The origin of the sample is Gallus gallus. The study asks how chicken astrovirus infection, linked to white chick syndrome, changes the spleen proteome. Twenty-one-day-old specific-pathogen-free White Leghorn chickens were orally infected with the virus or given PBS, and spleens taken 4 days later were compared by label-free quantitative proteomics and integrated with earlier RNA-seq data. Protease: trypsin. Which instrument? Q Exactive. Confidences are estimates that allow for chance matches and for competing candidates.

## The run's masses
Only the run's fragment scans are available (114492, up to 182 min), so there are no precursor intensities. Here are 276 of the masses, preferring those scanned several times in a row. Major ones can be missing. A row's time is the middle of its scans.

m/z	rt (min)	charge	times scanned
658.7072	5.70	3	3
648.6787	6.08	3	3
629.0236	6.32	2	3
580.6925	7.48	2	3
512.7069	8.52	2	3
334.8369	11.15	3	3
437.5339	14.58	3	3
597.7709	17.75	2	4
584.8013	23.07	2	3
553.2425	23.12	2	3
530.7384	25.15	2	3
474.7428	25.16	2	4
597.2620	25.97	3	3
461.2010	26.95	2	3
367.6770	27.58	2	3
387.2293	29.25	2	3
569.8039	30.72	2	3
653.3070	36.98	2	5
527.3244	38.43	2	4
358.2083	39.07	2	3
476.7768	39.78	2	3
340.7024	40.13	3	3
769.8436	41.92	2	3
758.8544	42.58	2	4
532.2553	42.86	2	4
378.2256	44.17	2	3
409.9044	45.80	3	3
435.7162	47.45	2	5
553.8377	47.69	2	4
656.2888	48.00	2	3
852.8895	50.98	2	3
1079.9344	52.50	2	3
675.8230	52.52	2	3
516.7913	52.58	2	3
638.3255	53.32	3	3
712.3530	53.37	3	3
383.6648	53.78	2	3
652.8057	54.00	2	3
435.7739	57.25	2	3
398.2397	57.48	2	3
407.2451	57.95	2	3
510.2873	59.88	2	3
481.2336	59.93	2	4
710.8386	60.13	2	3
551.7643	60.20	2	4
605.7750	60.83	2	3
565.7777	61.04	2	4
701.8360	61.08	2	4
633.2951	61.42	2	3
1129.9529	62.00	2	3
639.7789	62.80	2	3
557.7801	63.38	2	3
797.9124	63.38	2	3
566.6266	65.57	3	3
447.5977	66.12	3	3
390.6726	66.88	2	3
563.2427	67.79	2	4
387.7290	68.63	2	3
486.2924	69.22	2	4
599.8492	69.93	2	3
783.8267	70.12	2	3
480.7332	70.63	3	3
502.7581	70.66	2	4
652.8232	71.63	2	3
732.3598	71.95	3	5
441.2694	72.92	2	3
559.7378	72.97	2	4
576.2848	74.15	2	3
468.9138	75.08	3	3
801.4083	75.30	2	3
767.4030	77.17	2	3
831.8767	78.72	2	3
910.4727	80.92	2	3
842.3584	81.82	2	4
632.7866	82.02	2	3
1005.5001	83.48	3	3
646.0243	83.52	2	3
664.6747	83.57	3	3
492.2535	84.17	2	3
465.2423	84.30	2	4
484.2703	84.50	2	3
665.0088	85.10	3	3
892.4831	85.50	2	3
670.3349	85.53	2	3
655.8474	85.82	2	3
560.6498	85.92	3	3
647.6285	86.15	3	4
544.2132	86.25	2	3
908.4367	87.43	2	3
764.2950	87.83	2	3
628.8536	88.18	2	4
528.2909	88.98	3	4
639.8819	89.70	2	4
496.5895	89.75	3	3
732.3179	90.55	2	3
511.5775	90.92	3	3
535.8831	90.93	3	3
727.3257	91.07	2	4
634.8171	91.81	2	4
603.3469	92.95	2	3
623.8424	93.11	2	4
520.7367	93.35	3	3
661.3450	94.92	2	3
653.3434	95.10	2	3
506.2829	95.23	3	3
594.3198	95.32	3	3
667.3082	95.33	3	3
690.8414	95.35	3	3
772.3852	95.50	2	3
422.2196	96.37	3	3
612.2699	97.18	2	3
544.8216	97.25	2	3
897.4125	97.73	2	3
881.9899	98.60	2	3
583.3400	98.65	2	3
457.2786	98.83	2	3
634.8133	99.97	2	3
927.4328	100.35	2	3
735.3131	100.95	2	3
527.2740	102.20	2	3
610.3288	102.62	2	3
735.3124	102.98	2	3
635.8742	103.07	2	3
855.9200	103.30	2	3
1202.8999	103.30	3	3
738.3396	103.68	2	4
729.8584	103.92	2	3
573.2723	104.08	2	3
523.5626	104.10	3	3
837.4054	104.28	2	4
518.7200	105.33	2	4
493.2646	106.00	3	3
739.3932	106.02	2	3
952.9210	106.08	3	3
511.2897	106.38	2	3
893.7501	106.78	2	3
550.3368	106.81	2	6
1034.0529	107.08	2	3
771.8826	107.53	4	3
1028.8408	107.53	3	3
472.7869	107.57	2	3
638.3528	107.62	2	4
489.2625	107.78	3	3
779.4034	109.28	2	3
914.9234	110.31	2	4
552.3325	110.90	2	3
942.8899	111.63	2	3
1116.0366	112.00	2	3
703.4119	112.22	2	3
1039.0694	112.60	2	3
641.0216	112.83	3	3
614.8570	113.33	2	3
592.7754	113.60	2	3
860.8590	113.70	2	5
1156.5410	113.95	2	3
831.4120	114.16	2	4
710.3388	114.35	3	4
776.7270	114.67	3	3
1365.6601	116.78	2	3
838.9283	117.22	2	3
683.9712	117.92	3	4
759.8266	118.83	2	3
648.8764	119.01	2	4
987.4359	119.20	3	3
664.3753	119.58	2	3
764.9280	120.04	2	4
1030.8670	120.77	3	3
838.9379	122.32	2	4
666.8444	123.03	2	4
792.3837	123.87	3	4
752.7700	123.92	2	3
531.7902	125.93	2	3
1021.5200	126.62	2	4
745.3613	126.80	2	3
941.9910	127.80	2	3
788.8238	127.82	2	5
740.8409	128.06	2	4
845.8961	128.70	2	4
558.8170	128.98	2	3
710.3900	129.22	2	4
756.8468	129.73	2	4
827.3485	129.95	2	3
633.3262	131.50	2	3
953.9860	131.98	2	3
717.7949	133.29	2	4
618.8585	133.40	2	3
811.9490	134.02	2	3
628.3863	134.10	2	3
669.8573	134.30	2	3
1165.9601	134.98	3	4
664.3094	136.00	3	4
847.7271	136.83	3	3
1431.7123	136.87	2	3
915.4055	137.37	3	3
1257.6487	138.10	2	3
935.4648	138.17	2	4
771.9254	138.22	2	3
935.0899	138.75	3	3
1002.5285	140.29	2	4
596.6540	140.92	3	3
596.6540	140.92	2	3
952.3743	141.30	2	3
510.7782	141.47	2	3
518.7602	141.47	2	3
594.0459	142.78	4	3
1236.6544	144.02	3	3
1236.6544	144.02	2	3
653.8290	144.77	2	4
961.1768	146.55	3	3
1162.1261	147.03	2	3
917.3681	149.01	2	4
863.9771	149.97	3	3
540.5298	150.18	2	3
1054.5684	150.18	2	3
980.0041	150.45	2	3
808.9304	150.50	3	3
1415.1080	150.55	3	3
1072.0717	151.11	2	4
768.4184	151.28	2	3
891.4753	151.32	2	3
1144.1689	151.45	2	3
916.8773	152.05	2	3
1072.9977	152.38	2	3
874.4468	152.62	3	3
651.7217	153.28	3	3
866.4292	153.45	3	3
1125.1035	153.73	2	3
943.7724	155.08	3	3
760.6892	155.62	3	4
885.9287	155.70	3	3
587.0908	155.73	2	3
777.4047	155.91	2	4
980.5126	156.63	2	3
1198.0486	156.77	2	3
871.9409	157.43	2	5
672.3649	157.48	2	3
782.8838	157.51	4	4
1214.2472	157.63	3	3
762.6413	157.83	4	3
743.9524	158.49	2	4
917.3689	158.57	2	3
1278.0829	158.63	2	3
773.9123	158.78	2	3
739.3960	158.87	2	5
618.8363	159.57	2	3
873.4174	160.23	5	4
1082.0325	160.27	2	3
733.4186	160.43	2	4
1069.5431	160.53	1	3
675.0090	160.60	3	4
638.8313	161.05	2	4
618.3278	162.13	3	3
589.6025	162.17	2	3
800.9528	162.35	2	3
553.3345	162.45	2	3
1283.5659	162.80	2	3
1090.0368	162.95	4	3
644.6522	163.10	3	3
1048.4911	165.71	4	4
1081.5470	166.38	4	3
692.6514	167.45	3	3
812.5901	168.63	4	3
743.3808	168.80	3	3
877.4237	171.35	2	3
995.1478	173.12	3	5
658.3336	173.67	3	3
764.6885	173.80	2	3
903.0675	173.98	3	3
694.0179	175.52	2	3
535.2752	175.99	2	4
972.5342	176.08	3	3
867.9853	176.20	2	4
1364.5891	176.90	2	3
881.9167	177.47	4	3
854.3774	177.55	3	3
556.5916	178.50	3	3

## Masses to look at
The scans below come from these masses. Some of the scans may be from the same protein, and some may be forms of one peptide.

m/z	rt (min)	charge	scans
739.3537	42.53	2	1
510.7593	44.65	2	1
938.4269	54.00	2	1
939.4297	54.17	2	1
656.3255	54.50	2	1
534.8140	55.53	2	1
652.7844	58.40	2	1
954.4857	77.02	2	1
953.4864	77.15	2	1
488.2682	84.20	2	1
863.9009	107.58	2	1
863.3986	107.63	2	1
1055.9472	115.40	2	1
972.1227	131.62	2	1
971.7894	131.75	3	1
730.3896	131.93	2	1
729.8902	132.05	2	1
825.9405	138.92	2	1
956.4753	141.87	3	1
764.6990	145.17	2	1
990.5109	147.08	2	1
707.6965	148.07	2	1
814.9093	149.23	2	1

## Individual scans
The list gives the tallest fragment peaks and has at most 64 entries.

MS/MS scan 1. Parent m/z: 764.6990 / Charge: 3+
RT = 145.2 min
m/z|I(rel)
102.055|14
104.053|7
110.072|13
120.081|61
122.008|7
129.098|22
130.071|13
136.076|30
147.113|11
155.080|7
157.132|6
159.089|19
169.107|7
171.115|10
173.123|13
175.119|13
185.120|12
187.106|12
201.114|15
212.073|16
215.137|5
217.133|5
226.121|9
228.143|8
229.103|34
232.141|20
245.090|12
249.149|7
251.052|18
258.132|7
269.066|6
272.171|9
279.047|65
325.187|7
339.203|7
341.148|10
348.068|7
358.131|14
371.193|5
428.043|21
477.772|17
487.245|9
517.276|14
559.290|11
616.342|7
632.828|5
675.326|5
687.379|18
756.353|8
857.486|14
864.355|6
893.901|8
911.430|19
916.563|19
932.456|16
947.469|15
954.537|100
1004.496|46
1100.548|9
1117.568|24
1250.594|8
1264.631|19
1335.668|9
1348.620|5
Top candidate: NNEIDELEAFLGGGGASMSKPR
Certainty: 0.90
Alternatives: none
Labelled peaks: imm(E) 102.06; imm(M) 104.05; imm(F) 120.08; y_1 175.12; y_2 272.17; b_3 358.13; y_12(2+) 559.29; y_13(2+) 632.83; y_18(2+) 911.43; y_10 947.47; y_11 1004.50; y_12-17 1100.55; y_12 1117.57; y_13 1264.63; y_14 1335.67
Likely interfering peptide: C[Methylthio]EC[Methylthio]FPGLAVGLDGR [z=2] - y_2 232.14; b_2 279.05; b_3 428.04; y_6 616.34; y_7 687.38; y_10 954.54; y_12 1250.59

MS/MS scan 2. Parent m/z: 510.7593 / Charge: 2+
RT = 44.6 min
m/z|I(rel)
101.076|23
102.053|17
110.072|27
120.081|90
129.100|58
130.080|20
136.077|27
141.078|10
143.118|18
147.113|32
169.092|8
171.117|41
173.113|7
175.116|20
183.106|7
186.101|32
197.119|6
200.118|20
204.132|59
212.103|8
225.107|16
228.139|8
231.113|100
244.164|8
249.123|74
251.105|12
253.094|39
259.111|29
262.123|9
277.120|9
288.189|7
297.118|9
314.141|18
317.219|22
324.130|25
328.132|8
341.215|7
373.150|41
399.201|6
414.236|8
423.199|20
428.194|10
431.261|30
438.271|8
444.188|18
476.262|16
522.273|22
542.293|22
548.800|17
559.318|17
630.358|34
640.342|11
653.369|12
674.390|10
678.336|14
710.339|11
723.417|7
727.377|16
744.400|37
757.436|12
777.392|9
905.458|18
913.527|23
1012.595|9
Top candidate: EFNAQNLGK
Certainty: 0.99
Alternatives: none
Labelled peaks: a_1 102.05; imm(F) 120.08; y_1 147.11; y_2 204.13; a_2 249.12; b_2-18 259.11; b_2 277.12; y_3 317.22; b_3-18 373.15; y_4-17 414.24; y_4 431.26; b_4-18 444.19; y_5-17 542.29; y_5 559.32; y_6 630.36; y_7-17 727.38; y_7 744.40

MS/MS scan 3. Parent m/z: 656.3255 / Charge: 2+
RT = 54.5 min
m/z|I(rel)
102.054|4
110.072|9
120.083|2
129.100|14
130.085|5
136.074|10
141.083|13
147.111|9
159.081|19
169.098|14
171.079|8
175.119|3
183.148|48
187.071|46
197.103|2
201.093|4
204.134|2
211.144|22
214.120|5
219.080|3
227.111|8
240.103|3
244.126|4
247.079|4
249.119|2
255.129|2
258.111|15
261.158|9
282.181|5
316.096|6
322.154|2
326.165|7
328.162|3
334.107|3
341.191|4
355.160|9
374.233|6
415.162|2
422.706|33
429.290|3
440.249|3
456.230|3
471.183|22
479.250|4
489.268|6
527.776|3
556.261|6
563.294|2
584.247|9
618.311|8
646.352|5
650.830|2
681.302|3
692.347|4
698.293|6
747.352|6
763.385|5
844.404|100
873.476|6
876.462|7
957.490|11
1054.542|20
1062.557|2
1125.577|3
Top candidate: GEAPLPEEDINK
Certainty: 0.99
Alternatives: none
Labelled peaks: imm(E) 102.05; y_1-17 130.09; y_1 147.11; internal AP 169.10; internal PL-28 183.15; b_2 187.07; internal PL 211.14; b_3-18 240.10; y_2-17 244.13; b_3 258.11; y_2 261.16; internal APL 282.18; b_4 355.16; y_7(2+) 422.71; y_8(2+) 479.25; y_4 489.27; y_9(2+) 527.78; y_10(2+) 563.29; y_5 618.31; y_6 747.35; y_7 844.40; y_8 957.49; y_9 1054.54; y_10 1125.58

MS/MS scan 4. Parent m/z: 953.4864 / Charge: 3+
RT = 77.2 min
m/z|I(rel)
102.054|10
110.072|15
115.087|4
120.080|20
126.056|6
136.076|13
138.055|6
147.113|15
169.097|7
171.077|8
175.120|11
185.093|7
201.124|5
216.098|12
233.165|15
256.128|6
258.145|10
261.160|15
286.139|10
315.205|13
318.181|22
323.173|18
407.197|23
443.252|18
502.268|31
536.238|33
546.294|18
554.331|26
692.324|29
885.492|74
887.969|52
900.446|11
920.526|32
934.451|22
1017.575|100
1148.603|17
Top candidate: LFGTSPAPEPSPPQPDAAAAAPPHPAAPAK
Certainty: 0.90
Alternatives: none
Labelled peaks: imm(E) 102.05; imm(H) 110.07; imm(F) 120.08; y_1 147.11; internal PA 169.10; internal SP 185.09; y_2-17 201.12; a_2 233.17; internal SPA 256.13; b_2 261.16; internal TSP 286.14; y_3 315.21; b_3 318.18; internal PPQ 323.17; y_9(2+) 443.25; y_6 554.33; y_9 885.49; y_19(2+) 887.97; b_9 900.45

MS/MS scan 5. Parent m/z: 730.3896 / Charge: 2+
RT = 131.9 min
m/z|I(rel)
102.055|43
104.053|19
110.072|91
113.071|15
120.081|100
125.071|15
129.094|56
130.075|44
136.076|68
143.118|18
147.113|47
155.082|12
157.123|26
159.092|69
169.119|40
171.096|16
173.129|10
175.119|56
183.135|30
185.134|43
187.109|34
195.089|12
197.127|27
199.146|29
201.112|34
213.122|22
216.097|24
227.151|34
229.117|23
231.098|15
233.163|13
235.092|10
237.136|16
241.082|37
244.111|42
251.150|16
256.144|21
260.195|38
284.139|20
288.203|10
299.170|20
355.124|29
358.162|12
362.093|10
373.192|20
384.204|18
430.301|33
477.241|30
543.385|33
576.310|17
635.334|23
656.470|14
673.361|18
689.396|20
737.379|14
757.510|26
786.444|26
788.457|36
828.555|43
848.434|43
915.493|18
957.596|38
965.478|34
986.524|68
Top candidate: EENEEATILGILK at M+1
Certainty: 0.99
Alternatives: none
Labelled peaks: a_1 102.06; y_1 147.11; a_2 231.10; b_2-18 241.08; y_2 260.20; b_3-18 355.12; y_4 430.30; y_5 543.39; y_6 656.47; y_7 757.51; y_8 828.56; y_9 957.60

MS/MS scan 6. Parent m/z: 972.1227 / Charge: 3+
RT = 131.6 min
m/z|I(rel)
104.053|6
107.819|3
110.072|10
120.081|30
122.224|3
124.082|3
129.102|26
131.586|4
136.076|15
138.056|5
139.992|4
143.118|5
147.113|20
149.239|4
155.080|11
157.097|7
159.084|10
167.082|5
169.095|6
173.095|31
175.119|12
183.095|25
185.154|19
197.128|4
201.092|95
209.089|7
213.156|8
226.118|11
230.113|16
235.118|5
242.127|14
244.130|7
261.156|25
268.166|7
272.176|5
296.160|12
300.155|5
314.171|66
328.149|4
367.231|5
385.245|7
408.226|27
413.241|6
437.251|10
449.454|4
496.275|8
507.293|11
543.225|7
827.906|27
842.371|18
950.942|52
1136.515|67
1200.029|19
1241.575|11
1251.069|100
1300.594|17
Top candidate: EALVTQGENFMDRPEFPMNAEVFNK at M+1
Certainty: 0.90
Alternatives: none
Labelled peaks: imm(M) 104.05; imm(F) 120.08; y_1-18 129.10; y_1 147.11; a_2 173.10; internal TQ 230.11; y_2-17 244.13; y_2 261.16; b_3-18 296.16; internal AEV 300.16; b_3 314.17; a_4 385.25; y_3 408.23; b_4 413.24; b_5-18 496.28; y_4 507.29; internal PMNAE 543.23; y_19(2+) 1136.52; y_21(2+) 1251.07; y_22(2+) 1300.59

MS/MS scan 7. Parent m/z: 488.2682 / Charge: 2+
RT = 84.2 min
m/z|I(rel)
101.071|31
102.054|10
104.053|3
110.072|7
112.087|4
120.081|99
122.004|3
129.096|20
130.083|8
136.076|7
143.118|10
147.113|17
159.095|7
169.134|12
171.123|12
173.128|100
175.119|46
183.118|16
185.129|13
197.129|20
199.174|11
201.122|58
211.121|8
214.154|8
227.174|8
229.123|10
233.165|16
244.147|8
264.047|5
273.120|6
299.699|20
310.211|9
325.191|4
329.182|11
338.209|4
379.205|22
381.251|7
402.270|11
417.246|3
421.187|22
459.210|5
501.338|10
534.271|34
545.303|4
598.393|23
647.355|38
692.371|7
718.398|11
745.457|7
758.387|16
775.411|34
Top candidate: SLQLLMDR
Certainty: 0.99
Alternatives: none
Labelled peaks: imm(Q) 101.07; imm(M) 104.05; imm(R-17) 112.09; a_2 173.13; y_1 175.12; b_2 201.12; internal LL 227.17; y_2-17 273.12; b_3 329.18; y_6-18(2+) 379.21; y_3 421.19; y_4 534.27; y_5 647.36; y_6-17 758.39; y_6 775.41

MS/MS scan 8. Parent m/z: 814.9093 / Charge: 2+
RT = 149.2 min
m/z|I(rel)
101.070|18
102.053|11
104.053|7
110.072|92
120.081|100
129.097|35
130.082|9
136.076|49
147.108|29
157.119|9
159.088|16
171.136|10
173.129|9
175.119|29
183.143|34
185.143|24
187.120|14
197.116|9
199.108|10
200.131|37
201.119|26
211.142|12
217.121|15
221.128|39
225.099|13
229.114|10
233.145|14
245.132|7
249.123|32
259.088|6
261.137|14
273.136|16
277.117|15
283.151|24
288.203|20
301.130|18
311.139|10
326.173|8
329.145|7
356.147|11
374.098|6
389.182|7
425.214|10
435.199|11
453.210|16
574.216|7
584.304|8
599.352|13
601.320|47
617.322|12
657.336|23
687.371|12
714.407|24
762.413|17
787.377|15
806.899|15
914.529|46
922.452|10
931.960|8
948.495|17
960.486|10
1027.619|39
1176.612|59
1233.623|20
Top candidate: DLSHC[Methylthio]LSLLPISER
Certainty: 0.99
Alternatives: none
Labelled peaks: imm(E) 102.05; imm(H) 110.07; y_1 175.12; b_2 229.11; a_4 425.21; b_4-18 435.20; b_4 453.21; y_5-17 584.30; y_5 601.32; y_11(2+) 657.34; y_6 714.41; y_8 914.53; y_9 1027.62; y_10 1176.61

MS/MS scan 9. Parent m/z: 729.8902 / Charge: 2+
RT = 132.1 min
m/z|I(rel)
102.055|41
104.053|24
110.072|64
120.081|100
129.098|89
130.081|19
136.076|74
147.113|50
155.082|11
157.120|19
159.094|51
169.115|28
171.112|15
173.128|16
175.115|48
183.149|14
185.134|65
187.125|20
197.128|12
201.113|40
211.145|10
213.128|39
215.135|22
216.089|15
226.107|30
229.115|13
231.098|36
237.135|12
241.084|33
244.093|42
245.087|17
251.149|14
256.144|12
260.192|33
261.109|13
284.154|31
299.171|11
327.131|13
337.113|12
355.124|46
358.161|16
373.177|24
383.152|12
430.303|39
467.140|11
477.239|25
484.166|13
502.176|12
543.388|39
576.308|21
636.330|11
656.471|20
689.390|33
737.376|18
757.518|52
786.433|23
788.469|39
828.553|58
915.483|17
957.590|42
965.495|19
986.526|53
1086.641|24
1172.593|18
Top candidate: EENEEATILGILK
Certainty: 0.99
Alternatives: none
Labelled peaks: a_1 102.06; y_1 147.11; a_2 231.10; b_2-18 241.08; y_2 260.19; b_3-18 355.12; y_4 430.30; b_4-18 484.17; b_4 502.18; y_5 543.39; y_6 656.47; y_7 757.52; y_8 828.55; y_9 957.59; y_10 1086.64

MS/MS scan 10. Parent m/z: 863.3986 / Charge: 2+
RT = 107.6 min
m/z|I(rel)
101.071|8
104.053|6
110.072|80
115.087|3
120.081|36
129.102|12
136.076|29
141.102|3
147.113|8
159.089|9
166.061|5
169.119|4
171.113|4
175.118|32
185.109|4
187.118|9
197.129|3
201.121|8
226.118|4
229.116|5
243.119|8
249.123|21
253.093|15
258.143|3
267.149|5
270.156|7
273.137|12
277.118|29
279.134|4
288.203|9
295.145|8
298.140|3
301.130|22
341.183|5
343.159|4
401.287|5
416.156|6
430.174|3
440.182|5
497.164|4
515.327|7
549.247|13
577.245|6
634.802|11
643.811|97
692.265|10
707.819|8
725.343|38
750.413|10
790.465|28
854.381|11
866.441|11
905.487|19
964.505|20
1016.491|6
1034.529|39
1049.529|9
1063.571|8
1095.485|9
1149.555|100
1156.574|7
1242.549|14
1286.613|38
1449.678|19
Top candidate: FEYHDEDFQNLLR
Certainty: 0.99
Alternatives: none
Labelled peaks: imm(Q) 101.07; imm(H) 110.07; imm(F) 120.08; imm(Y) 136.08; y_1 175.12; a_2 249.12; internal HD 253.09; internal YH-28 273.14; b_2 277.12; y_2 288.20; internal YH 301.13; y_3 401.29; internal YHD 416.16; internal EYH 430.17; b_3 440.18; internal HDED 497.16; y_4 515.33; a_4 549.25; b_4 577.25; y_10-18(2+) 634.80; y_10(2+) 643.81; b_5 692.27; y_11(2+) 725.34; y_7 905.49; y_8 1034.53; y_9 1149.56; y_10 1286.61; y_11 1449.68

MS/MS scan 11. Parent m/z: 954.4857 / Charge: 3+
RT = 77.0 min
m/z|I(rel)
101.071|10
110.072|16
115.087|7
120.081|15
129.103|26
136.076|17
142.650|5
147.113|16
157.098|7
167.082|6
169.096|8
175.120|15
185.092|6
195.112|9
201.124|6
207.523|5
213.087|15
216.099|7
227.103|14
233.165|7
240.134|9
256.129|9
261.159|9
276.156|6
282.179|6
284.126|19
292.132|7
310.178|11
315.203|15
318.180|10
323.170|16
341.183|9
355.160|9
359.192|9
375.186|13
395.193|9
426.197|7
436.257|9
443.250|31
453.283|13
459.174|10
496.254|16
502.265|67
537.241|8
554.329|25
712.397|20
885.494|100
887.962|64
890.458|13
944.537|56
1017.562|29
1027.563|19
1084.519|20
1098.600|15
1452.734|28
Top candidate: LFGTSPAPEPSPPQPDAAAAAPPHPAAPAK at M+3
Certainty: 0.90
Alternatives: none
Labelled peaks: imm(Q) 101.07; imm(H) 110.07; imm(F) 120.08; y_1-18 129.10; y_1 147.11; internal SP-28 157.10; internal SP-18 167.08; internal PA 169.10; internal SP 185.09; internal PP 195.11; y_2-17 201.12; internal PD 213.09; internal PE 227.10; a_2 233.17; internal AAP 240.13; internal SPA 256.13; b_2 261.16; internal PDA 284.13; y_3 315.20; b_3 318.18; internal PPQ 323.17; internal PDAA 355.16; internal PAPE 395.19; internal PDAAA 426.20; y_9(2+) 443.25; y_6 554.33; y_9 885.49; y_19(2+) 887.96; y_11 1027.56; b_11 1084.52; y_12 1098.60

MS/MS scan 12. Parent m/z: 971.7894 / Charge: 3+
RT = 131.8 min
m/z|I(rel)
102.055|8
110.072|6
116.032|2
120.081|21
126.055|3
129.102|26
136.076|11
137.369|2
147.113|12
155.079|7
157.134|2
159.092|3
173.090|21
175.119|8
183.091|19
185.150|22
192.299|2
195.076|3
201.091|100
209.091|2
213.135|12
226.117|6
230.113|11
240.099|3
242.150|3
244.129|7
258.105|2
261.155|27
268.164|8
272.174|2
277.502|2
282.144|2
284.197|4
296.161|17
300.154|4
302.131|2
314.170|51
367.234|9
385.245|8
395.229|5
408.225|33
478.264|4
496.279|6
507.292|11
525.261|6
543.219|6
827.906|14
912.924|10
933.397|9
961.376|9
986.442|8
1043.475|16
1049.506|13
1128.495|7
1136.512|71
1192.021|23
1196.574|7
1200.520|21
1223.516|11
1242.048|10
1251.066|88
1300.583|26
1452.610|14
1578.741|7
Top candidate: EALVTQGENFMDRPEFPMNAEVFNK
Certainty: 0.99
Alternatives: none
Labelled peaks: a_1 102.06; imm(F) 120.08; y_1-18 129.10; y_1 147.11; a_2 173.09; b_2 201.09; internal TQ 230.11; y_2-17 244.13; y_2 261.16; internal AEV-18 282.14; internal ALV 284.20; b_3-18 296.16; internal AEV 300.15; b_3 314.17; internal ALVT 385.25; b_4-18 395.23; y_3 408.23; b_5-18 496.28; y_4 507.29; y_9(2+) 525.26; internal PMNAE 543.22; y_15(2+) 912.92; y_16(2+) 986.44; y_17(2+) 1043.48; y_9 1049.51; y_19(2+) 1136.51; y_20-17(2+) 1192.02; y_10 1196.57; y_20(2+) 1200.52; y_21-18(2+) 1242.05; y_21(2+) 1251.07; y_22(2+) 1300.58

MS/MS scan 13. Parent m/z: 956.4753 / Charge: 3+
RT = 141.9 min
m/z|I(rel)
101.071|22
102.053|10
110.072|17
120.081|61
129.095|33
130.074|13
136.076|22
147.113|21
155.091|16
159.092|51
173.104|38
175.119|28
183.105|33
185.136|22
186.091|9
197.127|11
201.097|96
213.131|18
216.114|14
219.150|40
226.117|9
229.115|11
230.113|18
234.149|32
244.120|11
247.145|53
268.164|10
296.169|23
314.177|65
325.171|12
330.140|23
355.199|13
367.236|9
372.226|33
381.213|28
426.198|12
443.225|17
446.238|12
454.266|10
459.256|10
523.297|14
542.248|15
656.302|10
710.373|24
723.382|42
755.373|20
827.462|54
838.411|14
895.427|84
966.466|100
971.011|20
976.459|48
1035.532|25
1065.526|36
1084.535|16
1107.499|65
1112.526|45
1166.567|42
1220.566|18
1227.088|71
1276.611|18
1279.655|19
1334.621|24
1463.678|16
Top candidate: EALVTQGENFMDRPEIPLDTDIFSK at M+2
Certainty: 0.90
Alternatives: none
Labelled peaks: imm(Q) 101.07; imm(F) 120.08; y_1 147.11; y_2 234.15; b_3 314.18; y_3 381.21; internal PLDTD 542.25; y_6 710.37; y_9 1035.53; y_19(2+) 1112.53; b_11 1220.57; y_21(2+) 1227.09; y_22(2+) 1276.61

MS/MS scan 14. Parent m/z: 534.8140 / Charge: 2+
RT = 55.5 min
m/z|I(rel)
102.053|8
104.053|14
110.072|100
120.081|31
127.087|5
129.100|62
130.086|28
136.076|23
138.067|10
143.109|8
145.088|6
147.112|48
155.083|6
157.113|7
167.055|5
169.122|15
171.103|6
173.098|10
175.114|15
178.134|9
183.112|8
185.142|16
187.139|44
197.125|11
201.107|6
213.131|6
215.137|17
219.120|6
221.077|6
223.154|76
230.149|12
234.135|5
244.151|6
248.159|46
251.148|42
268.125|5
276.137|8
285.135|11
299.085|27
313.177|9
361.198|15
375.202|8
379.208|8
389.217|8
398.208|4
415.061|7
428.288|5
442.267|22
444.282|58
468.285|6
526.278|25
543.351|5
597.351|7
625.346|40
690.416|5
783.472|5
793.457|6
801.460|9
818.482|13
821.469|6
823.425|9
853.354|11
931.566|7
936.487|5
Top candidate: HIQFVPVTK
Certainty: 0.99
Alternatives: none
Labelled peaks: imm(H) 110.07; imm(F) 120.08; y_1-17 130.09; y_1 147.11; a_2 223.15; y_2-18 230.15; y_2 248.16; b_2 251.15; internal QF 276.14; b_5(2+) 313.18; b_3-18 361.20; internal QFV 375.20; b_3 379.21; internal IQF 389.22; y_4 444.28; b_4 526.28; y_5 543.35; a_5 597.35; b_5 625.35; y_6 690.42; y_7-17 801.46; y_7 818.48; b_7 821.47; y_8 931.57

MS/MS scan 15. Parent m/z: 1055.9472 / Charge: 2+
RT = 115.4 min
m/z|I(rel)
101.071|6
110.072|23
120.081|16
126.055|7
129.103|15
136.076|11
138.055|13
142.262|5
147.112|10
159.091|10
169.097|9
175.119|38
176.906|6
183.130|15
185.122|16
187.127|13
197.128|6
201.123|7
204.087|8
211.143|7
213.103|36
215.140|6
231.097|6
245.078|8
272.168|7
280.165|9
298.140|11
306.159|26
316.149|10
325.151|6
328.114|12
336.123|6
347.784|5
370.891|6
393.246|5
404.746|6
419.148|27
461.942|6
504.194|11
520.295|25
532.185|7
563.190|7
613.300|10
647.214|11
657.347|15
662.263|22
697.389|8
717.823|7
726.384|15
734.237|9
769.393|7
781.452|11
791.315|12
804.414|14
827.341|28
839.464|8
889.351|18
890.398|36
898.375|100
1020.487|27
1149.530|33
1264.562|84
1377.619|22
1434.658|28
Top candidate: LSDPDC[Methylthio]GIDEESFHTIMR
Certainty: 0.99
Alternatives: none
Labelled peaks: imm(H) 110.07; imm(F) 120.08; y_1 175.12; internal TI-18 197.13; b_2 201.12; internal TI 215.14; internal DE 245.08; b_3-18 298.14; y_2 306.16; b_3 316.15; internal DPD 328.11; y_4 520.30; internal PDC[Methylthio]GI 532.19; internal PDC[Methylthio]GID 647.21; y_5 657.35; b_7 734.24; y_6 804.41; y_15(2+) 898.38; y_8 1020.49; y_9 1149.53; y_10 1264.56; y_12 1434.66

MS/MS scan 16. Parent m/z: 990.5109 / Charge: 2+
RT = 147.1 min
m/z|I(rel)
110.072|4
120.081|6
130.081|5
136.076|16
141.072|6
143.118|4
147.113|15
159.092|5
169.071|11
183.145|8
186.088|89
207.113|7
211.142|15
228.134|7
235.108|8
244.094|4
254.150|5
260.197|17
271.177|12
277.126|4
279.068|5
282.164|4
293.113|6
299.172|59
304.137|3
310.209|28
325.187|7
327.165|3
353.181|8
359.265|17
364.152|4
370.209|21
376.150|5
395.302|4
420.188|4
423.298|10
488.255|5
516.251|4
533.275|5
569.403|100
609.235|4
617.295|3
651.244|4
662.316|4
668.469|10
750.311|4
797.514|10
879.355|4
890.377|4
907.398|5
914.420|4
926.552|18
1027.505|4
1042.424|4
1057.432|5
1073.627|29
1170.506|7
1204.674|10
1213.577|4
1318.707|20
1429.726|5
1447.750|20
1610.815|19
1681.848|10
Top candidate: ANIAYENMFEEVPIVIK
Certainty: 0.99
Alternatives: none
Labelled peaks: imm(F) 120.08; imm(Y) 136.08; y_1 147.11; b_2 186.09; internal AY-28 207.11; internal PI 211.14; internal NI 228.13; internal AY 235.11; internal EN 244.09; y_2 260.20; a_3 271.18; internal YE 293.11; b_3 299.17; b_4-17 353.18; y_3 359.27; internal AYE 364.15; b_4 370.21; internal PIVI 423.30; b_5-17 516.25; b_5 533.28; y_5 569.40; b_6 662.32; y_6 668.47; y_7 797.51; b_8-17 890.38; b_8 907.40; y_8 926.55; y_9 1073.63; y_10 1204.67; y_11 1318.71; y_12 1447.75; y_13 1610.82; y_14 1681.85

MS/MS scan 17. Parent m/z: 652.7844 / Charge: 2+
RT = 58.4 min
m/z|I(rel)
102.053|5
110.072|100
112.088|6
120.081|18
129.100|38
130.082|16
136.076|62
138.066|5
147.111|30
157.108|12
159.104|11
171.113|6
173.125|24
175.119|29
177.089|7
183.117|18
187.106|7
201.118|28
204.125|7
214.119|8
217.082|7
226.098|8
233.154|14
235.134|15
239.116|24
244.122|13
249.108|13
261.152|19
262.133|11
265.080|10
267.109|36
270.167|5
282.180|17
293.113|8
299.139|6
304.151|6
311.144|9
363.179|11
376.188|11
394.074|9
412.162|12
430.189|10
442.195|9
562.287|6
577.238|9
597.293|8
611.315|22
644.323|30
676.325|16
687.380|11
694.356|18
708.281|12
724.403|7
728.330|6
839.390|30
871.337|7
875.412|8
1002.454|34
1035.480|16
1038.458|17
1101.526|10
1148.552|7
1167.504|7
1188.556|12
Top candidate: HEYFMYATDK
Certainty: 0.99
Alternatives: none
Labelled peaks: imm(H) 110.07; imm(F) 120.08; imm(Y) 136.08; y_1 147.11; a_2 239.12; b_2 267.11; b_3-18 412.16; b_4 577.24; y_5 597.29; b_5 708.28; y_6 728.33; b_6 871.34; y_7 875.41; y_8 1038.46; y_9 1167.50
Likely interfering peptide: ISVYYNEATGGK [z=2] - y_6 562.29; y_7 676.33; y_8 839.39; y_9 1002.45; y_10 1101.53; y_11 1188.56

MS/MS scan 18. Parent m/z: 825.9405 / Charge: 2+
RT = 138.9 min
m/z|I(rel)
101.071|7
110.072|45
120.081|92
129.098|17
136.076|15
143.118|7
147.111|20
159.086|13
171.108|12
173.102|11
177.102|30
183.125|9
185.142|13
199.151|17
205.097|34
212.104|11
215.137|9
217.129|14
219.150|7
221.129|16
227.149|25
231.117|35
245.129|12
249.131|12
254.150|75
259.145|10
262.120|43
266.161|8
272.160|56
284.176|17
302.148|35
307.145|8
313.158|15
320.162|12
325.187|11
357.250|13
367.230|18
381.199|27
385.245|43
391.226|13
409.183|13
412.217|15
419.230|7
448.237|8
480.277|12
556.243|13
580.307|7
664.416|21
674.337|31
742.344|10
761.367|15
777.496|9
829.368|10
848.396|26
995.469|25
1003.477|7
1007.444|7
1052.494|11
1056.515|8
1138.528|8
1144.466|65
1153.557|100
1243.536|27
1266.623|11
Top candidate: GTILIPNLSSVMYDK
Certainty: 0.99
Alternatives: none
Labelled peaks: imm(Y) 136.08; y_1 147.11; b_3-18 254.15; b_3 272.16; internal IPN 325.19; a_4 357.25; b_4-18 367.23; b_4 385.25; internal PNLS 412.22; y_4 556.24; y_6 742.34; y_7 829.37; y_10 1153.56
Likely interfering peptide: GFGFVC[Methylthio]FSSPEEATK [z=2] - b_2 205.10; b_3 262.12; y_4 448.24; y_6 674.34; y_7 761.37; y_8 848.40; y_9 995.47; y_10 1144.47; y_11 1243.54

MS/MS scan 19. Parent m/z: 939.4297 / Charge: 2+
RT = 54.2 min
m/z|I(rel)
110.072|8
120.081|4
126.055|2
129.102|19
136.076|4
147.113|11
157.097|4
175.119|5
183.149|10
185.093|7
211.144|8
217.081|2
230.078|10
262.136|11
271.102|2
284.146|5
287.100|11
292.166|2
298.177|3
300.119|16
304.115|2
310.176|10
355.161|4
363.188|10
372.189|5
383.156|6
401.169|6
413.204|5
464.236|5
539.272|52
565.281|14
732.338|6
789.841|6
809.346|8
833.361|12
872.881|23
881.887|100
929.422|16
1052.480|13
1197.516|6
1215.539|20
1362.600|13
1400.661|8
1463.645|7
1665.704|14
Top candidate: IPSDTFYDKEDTTTDK at M+2
Certainty: 0.99
Alternatives: none
Labelled peaks: imm(F) 120.08; y_1-18 129.10; imm(Y) 136.08; y_1 147.11; internal PS-28 157.10; a_2 183.15; internal PS 185.09; b_2 211.14; internal DT 217.08; y_2 262.14; b_3 298.18; internal PSD 300.12; internal SDT 304.12; y_3 363.19; internal PSDT 401.17; b_4 413.20; y_4 464.24; y_5 565.28; y_12(2+) 732.34; y_13(2+) 789.84; y_7 809.35; y_14(2+) 833.36; y_15-18(2+) 872.88; y_15(2+) 881.89; p-18(2+) 929.42; y_9 1052.48; y_10-18 1197.52; y_10 1215.54; y_11 1362.60; y_12 1463.65; y_14 1665.70

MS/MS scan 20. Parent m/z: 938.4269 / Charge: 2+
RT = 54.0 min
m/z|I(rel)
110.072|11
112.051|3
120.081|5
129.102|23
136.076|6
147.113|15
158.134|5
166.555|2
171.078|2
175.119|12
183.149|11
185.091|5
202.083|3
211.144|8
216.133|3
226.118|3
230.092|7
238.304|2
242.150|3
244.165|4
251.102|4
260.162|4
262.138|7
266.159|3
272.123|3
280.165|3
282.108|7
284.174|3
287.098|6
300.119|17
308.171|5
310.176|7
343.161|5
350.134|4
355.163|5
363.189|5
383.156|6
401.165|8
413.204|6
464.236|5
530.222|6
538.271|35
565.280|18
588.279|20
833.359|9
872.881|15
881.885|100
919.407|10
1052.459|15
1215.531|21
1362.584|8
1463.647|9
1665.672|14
Top candidate: IPSDTFYDKEDTTTDK
Certainty: 0.99
Alternatives: none
Labelled peaks: imm(F) 120.08; y_1-18 129.10; imm(Y) 136.08; y_1 147.11; a_2 183.15; internal PS 185.09; b_2 211.14; y_2 262.14; b_3-18 280.17; internal PSD-18 282.11; internal PSD 300.12; y_3 363.19; internal PSDT 401.17; b_4 413.20; y_4 464.24; y_5 565.28; y_14(2+) 833.36; y_15-18(2+) 872.88; y_15(2+) 881.89; y_9 1052.46; y_10 1215.53; y_11 1362.58; y_12 1463.65

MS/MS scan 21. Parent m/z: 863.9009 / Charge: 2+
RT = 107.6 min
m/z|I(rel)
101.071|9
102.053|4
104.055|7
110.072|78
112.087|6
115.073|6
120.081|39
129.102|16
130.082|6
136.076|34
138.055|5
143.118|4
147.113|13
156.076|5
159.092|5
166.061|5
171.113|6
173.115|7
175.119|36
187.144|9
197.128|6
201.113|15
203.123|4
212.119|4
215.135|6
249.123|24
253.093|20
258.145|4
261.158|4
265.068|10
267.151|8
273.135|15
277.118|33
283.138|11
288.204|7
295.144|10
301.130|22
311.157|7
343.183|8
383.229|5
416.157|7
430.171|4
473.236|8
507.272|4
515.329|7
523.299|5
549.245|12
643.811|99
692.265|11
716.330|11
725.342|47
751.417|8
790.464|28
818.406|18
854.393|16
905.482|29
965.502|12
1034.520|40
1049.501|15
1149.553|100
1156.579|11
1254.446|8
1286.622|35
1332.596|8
Top candidate: FEYHDEDFQNLLR at M+1
Certainty: 0.99
Alternatives: none
Labelled peaks: imm(Q) 101.07; imm(H) 110.07; imm(R-17) 112.09; imm(F) 120.08; imm(Y) 136.08; y_1 175.12; a_2 249.12; internal HD 253.09; internal YH-28 273.14; b_2 277.12; y_2 288.20; internal YH 301.13; internal YHD 416.16; internal EYH 430.17; y_4 515.33; y_10(2+) 643.81; b_5 692.27; y_11-18(2+) 716.33; y_11(2+) 725.34; y_6 790.46; p-18(2+) 854.39; y_7 905.48; y_8 1034.52; y_9 1149.55; y_10 1286.62

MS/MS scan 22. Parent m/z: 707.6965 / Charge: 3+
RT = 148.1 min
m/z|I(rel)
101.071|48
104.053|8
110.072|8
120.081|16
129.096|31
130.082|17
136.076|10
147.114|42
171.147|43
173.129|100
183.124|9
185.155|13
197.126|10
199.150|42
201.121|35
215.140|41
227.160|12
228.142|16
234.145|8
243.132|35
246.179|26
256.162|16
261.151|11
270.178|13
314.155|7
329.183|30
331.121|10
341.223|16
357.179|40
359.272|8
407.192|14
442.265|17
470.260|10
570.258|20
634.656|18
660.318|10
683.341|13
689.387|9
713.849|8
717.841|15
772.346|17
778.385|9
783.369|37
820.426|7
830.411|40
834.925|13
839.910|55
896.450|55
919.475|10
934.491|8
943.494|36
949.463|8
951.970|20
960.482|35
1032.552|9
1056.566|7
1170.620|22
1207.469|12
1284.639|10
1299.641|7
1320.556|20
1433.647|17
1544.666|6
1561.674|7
Top candidate: SLQLLMDRVDEMSQDIVK at M+1
Certainty: 0.99
Alternatives: none
Labelled peaks: imm(Q) 101.07; imm(M) 104.05; y_1 147.11; a_2 173.13; b_2 201.12; y_2 246.18; b_3 329.18; internal QDI 357.18; y_3 359.27; b_4 442.27; b_8-18(2+) 470.26; y_6 689.39; y_12(2+) 717.84; y_13(2+) 783.37; y_7 820.43; y_14(2+) 839.91; y_15(2+) 896.45; y_8 949.46; y_16-17(2+) 951.97; y_16(2+) 960.48; b_9 1056.57

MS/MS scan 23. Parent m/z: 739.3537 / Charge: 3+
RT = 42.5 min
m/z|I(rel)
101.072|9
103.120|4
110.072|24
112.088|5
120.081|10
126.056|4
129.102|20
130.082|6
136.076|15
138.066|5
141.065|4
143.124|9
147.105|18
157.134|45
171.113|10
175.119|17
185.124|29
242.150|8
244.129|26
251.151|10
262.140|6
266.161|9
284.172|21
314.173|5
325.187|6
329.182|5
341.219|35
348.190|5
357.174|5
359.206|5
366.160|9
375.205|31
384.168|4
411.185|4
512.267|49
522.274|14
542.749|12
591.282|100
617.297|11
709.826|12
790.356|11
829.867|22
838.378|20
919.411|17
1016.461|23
Top candidate: ALENLQEADGQKEESGASPSR
Certainty: 0.90
Alternatives: none
Labelled peaks: imm(Q) 101.07; imm(R-17) 112.09; a_2 157.13; y_1 175.12; b_3 314.17; internal LEN 357.17; y_3 359.21; b_4-17 411.19; y_14(2+) 709.83; y_8 790.36; y_16-17(2+) 829.87; y_16(2+) 838.38; y_9 919.41; y_19(2+) 1016.46

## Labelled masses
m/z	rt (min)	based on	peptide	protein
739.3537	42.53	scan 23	ALENLQEADGQKEESGASPSR	NCAPD2
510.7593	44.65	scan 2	EFNAQNLGK	EIF3H
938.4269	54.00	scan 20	IPSDTFYDKEDTTTDK	DAG1
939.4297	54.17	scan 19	IPSDTFYDKEDTTTDK at M+2	DAG1
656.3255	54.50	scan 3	GEAPLPEEDINK	EIF3H
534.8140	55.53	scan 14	HIQFVPVTK	DAG1
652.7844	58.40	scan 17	HEYFMYATDK	DAG1
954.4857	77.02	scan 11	LFGTSPAPEPSPPQPDAAAAAPPHPAAPAK at M+3	RABL6
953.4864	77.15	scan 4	LFGTSPAPEPSPPQPDAAAAAPPHPAAPAK	RABL6
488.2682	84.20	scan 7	SLQLLMDR	EIF3H
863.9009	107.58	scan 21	FEYHDEDFQNLLR at M+1	CP2J2 protein (A0A8V1A6M7)
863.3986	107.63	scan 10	FEYHDEDFQNLLR	CP2J2 protein (A0A8V1A6M7)
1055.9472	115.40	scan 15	LSDPDC[Methylthio]GIDEESFHTIMR	NCAPD2
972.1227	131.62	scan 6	EALVTQGENFMDRPEFPMNAEVFNK at M+1	CP2J2 protein (A0A8V1A6M7)
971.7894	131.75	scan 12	EALVTQGENFMDRPEFPMNAEVFNK	CP2J2 protein (A0A8V1A6M7)
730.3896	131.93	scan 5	EENEEATILGILK at M+1	NCAPD2
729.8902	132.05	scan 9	EENEEATILGILK	NCAPD2
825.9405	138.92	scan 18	GTILIPNLSSVMYDK	CP2J2 protein (A0A8V1A6M7)
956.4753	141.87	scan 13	EALVTQGENFMDRPEIPLDTDIFSK at M+2	a variant or close relative of CP2J2 protein (A0A8V1A6M7)
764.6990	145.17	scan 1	NNEIDELEAFLGGGGASMSKPR	RABL6
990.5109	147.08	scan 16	ANIAYENMFEEVPIVIK	EIF3H
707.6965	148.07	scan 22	SLQLLMDRVDEMSQDIVK at M+1	EIF3H
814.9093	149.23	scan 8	DLSHC[Methylthio]LSLLPISER	NCAPD2

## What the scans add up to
- Scans 1, 4 and 11: 2 peptides of Rab-like protein 6 (RABL6, A0A8V1AKH3). These scans cover residues 375-404 and 743-764 of its 772 residues.
- Scans 2, 3, 7, 16 and 22: 5 peptides of Eukaryotic translation initiation factor 3 subunit H (EIF3H, Q5ZLE6). These scans cover residues 186-202, 238-255, 288-299 and 328-336 of its 348 residues.
- Scans 5, 8, 9, 15 and 23: 4 peptides of Condensin complex subunit 1 (NCAPD2, A0A8V0ZNH5). These scans cover residues 550-562, 886-906, 1179-1196 and 1230-1243 of its 1411 residues.
- Scans 6, 10, 12, 13, 18 and 21: 4 peptides of CP2J2 protein (A0A8V1A6M7) or of its close relatives.
- Scans 14, 17, 19 and 20: 3 peptides of Dystroglycan 1 (DAG1, A4VAR9). These scans cover residues 519-534, 574-583 and 716-724 of its 896 residues.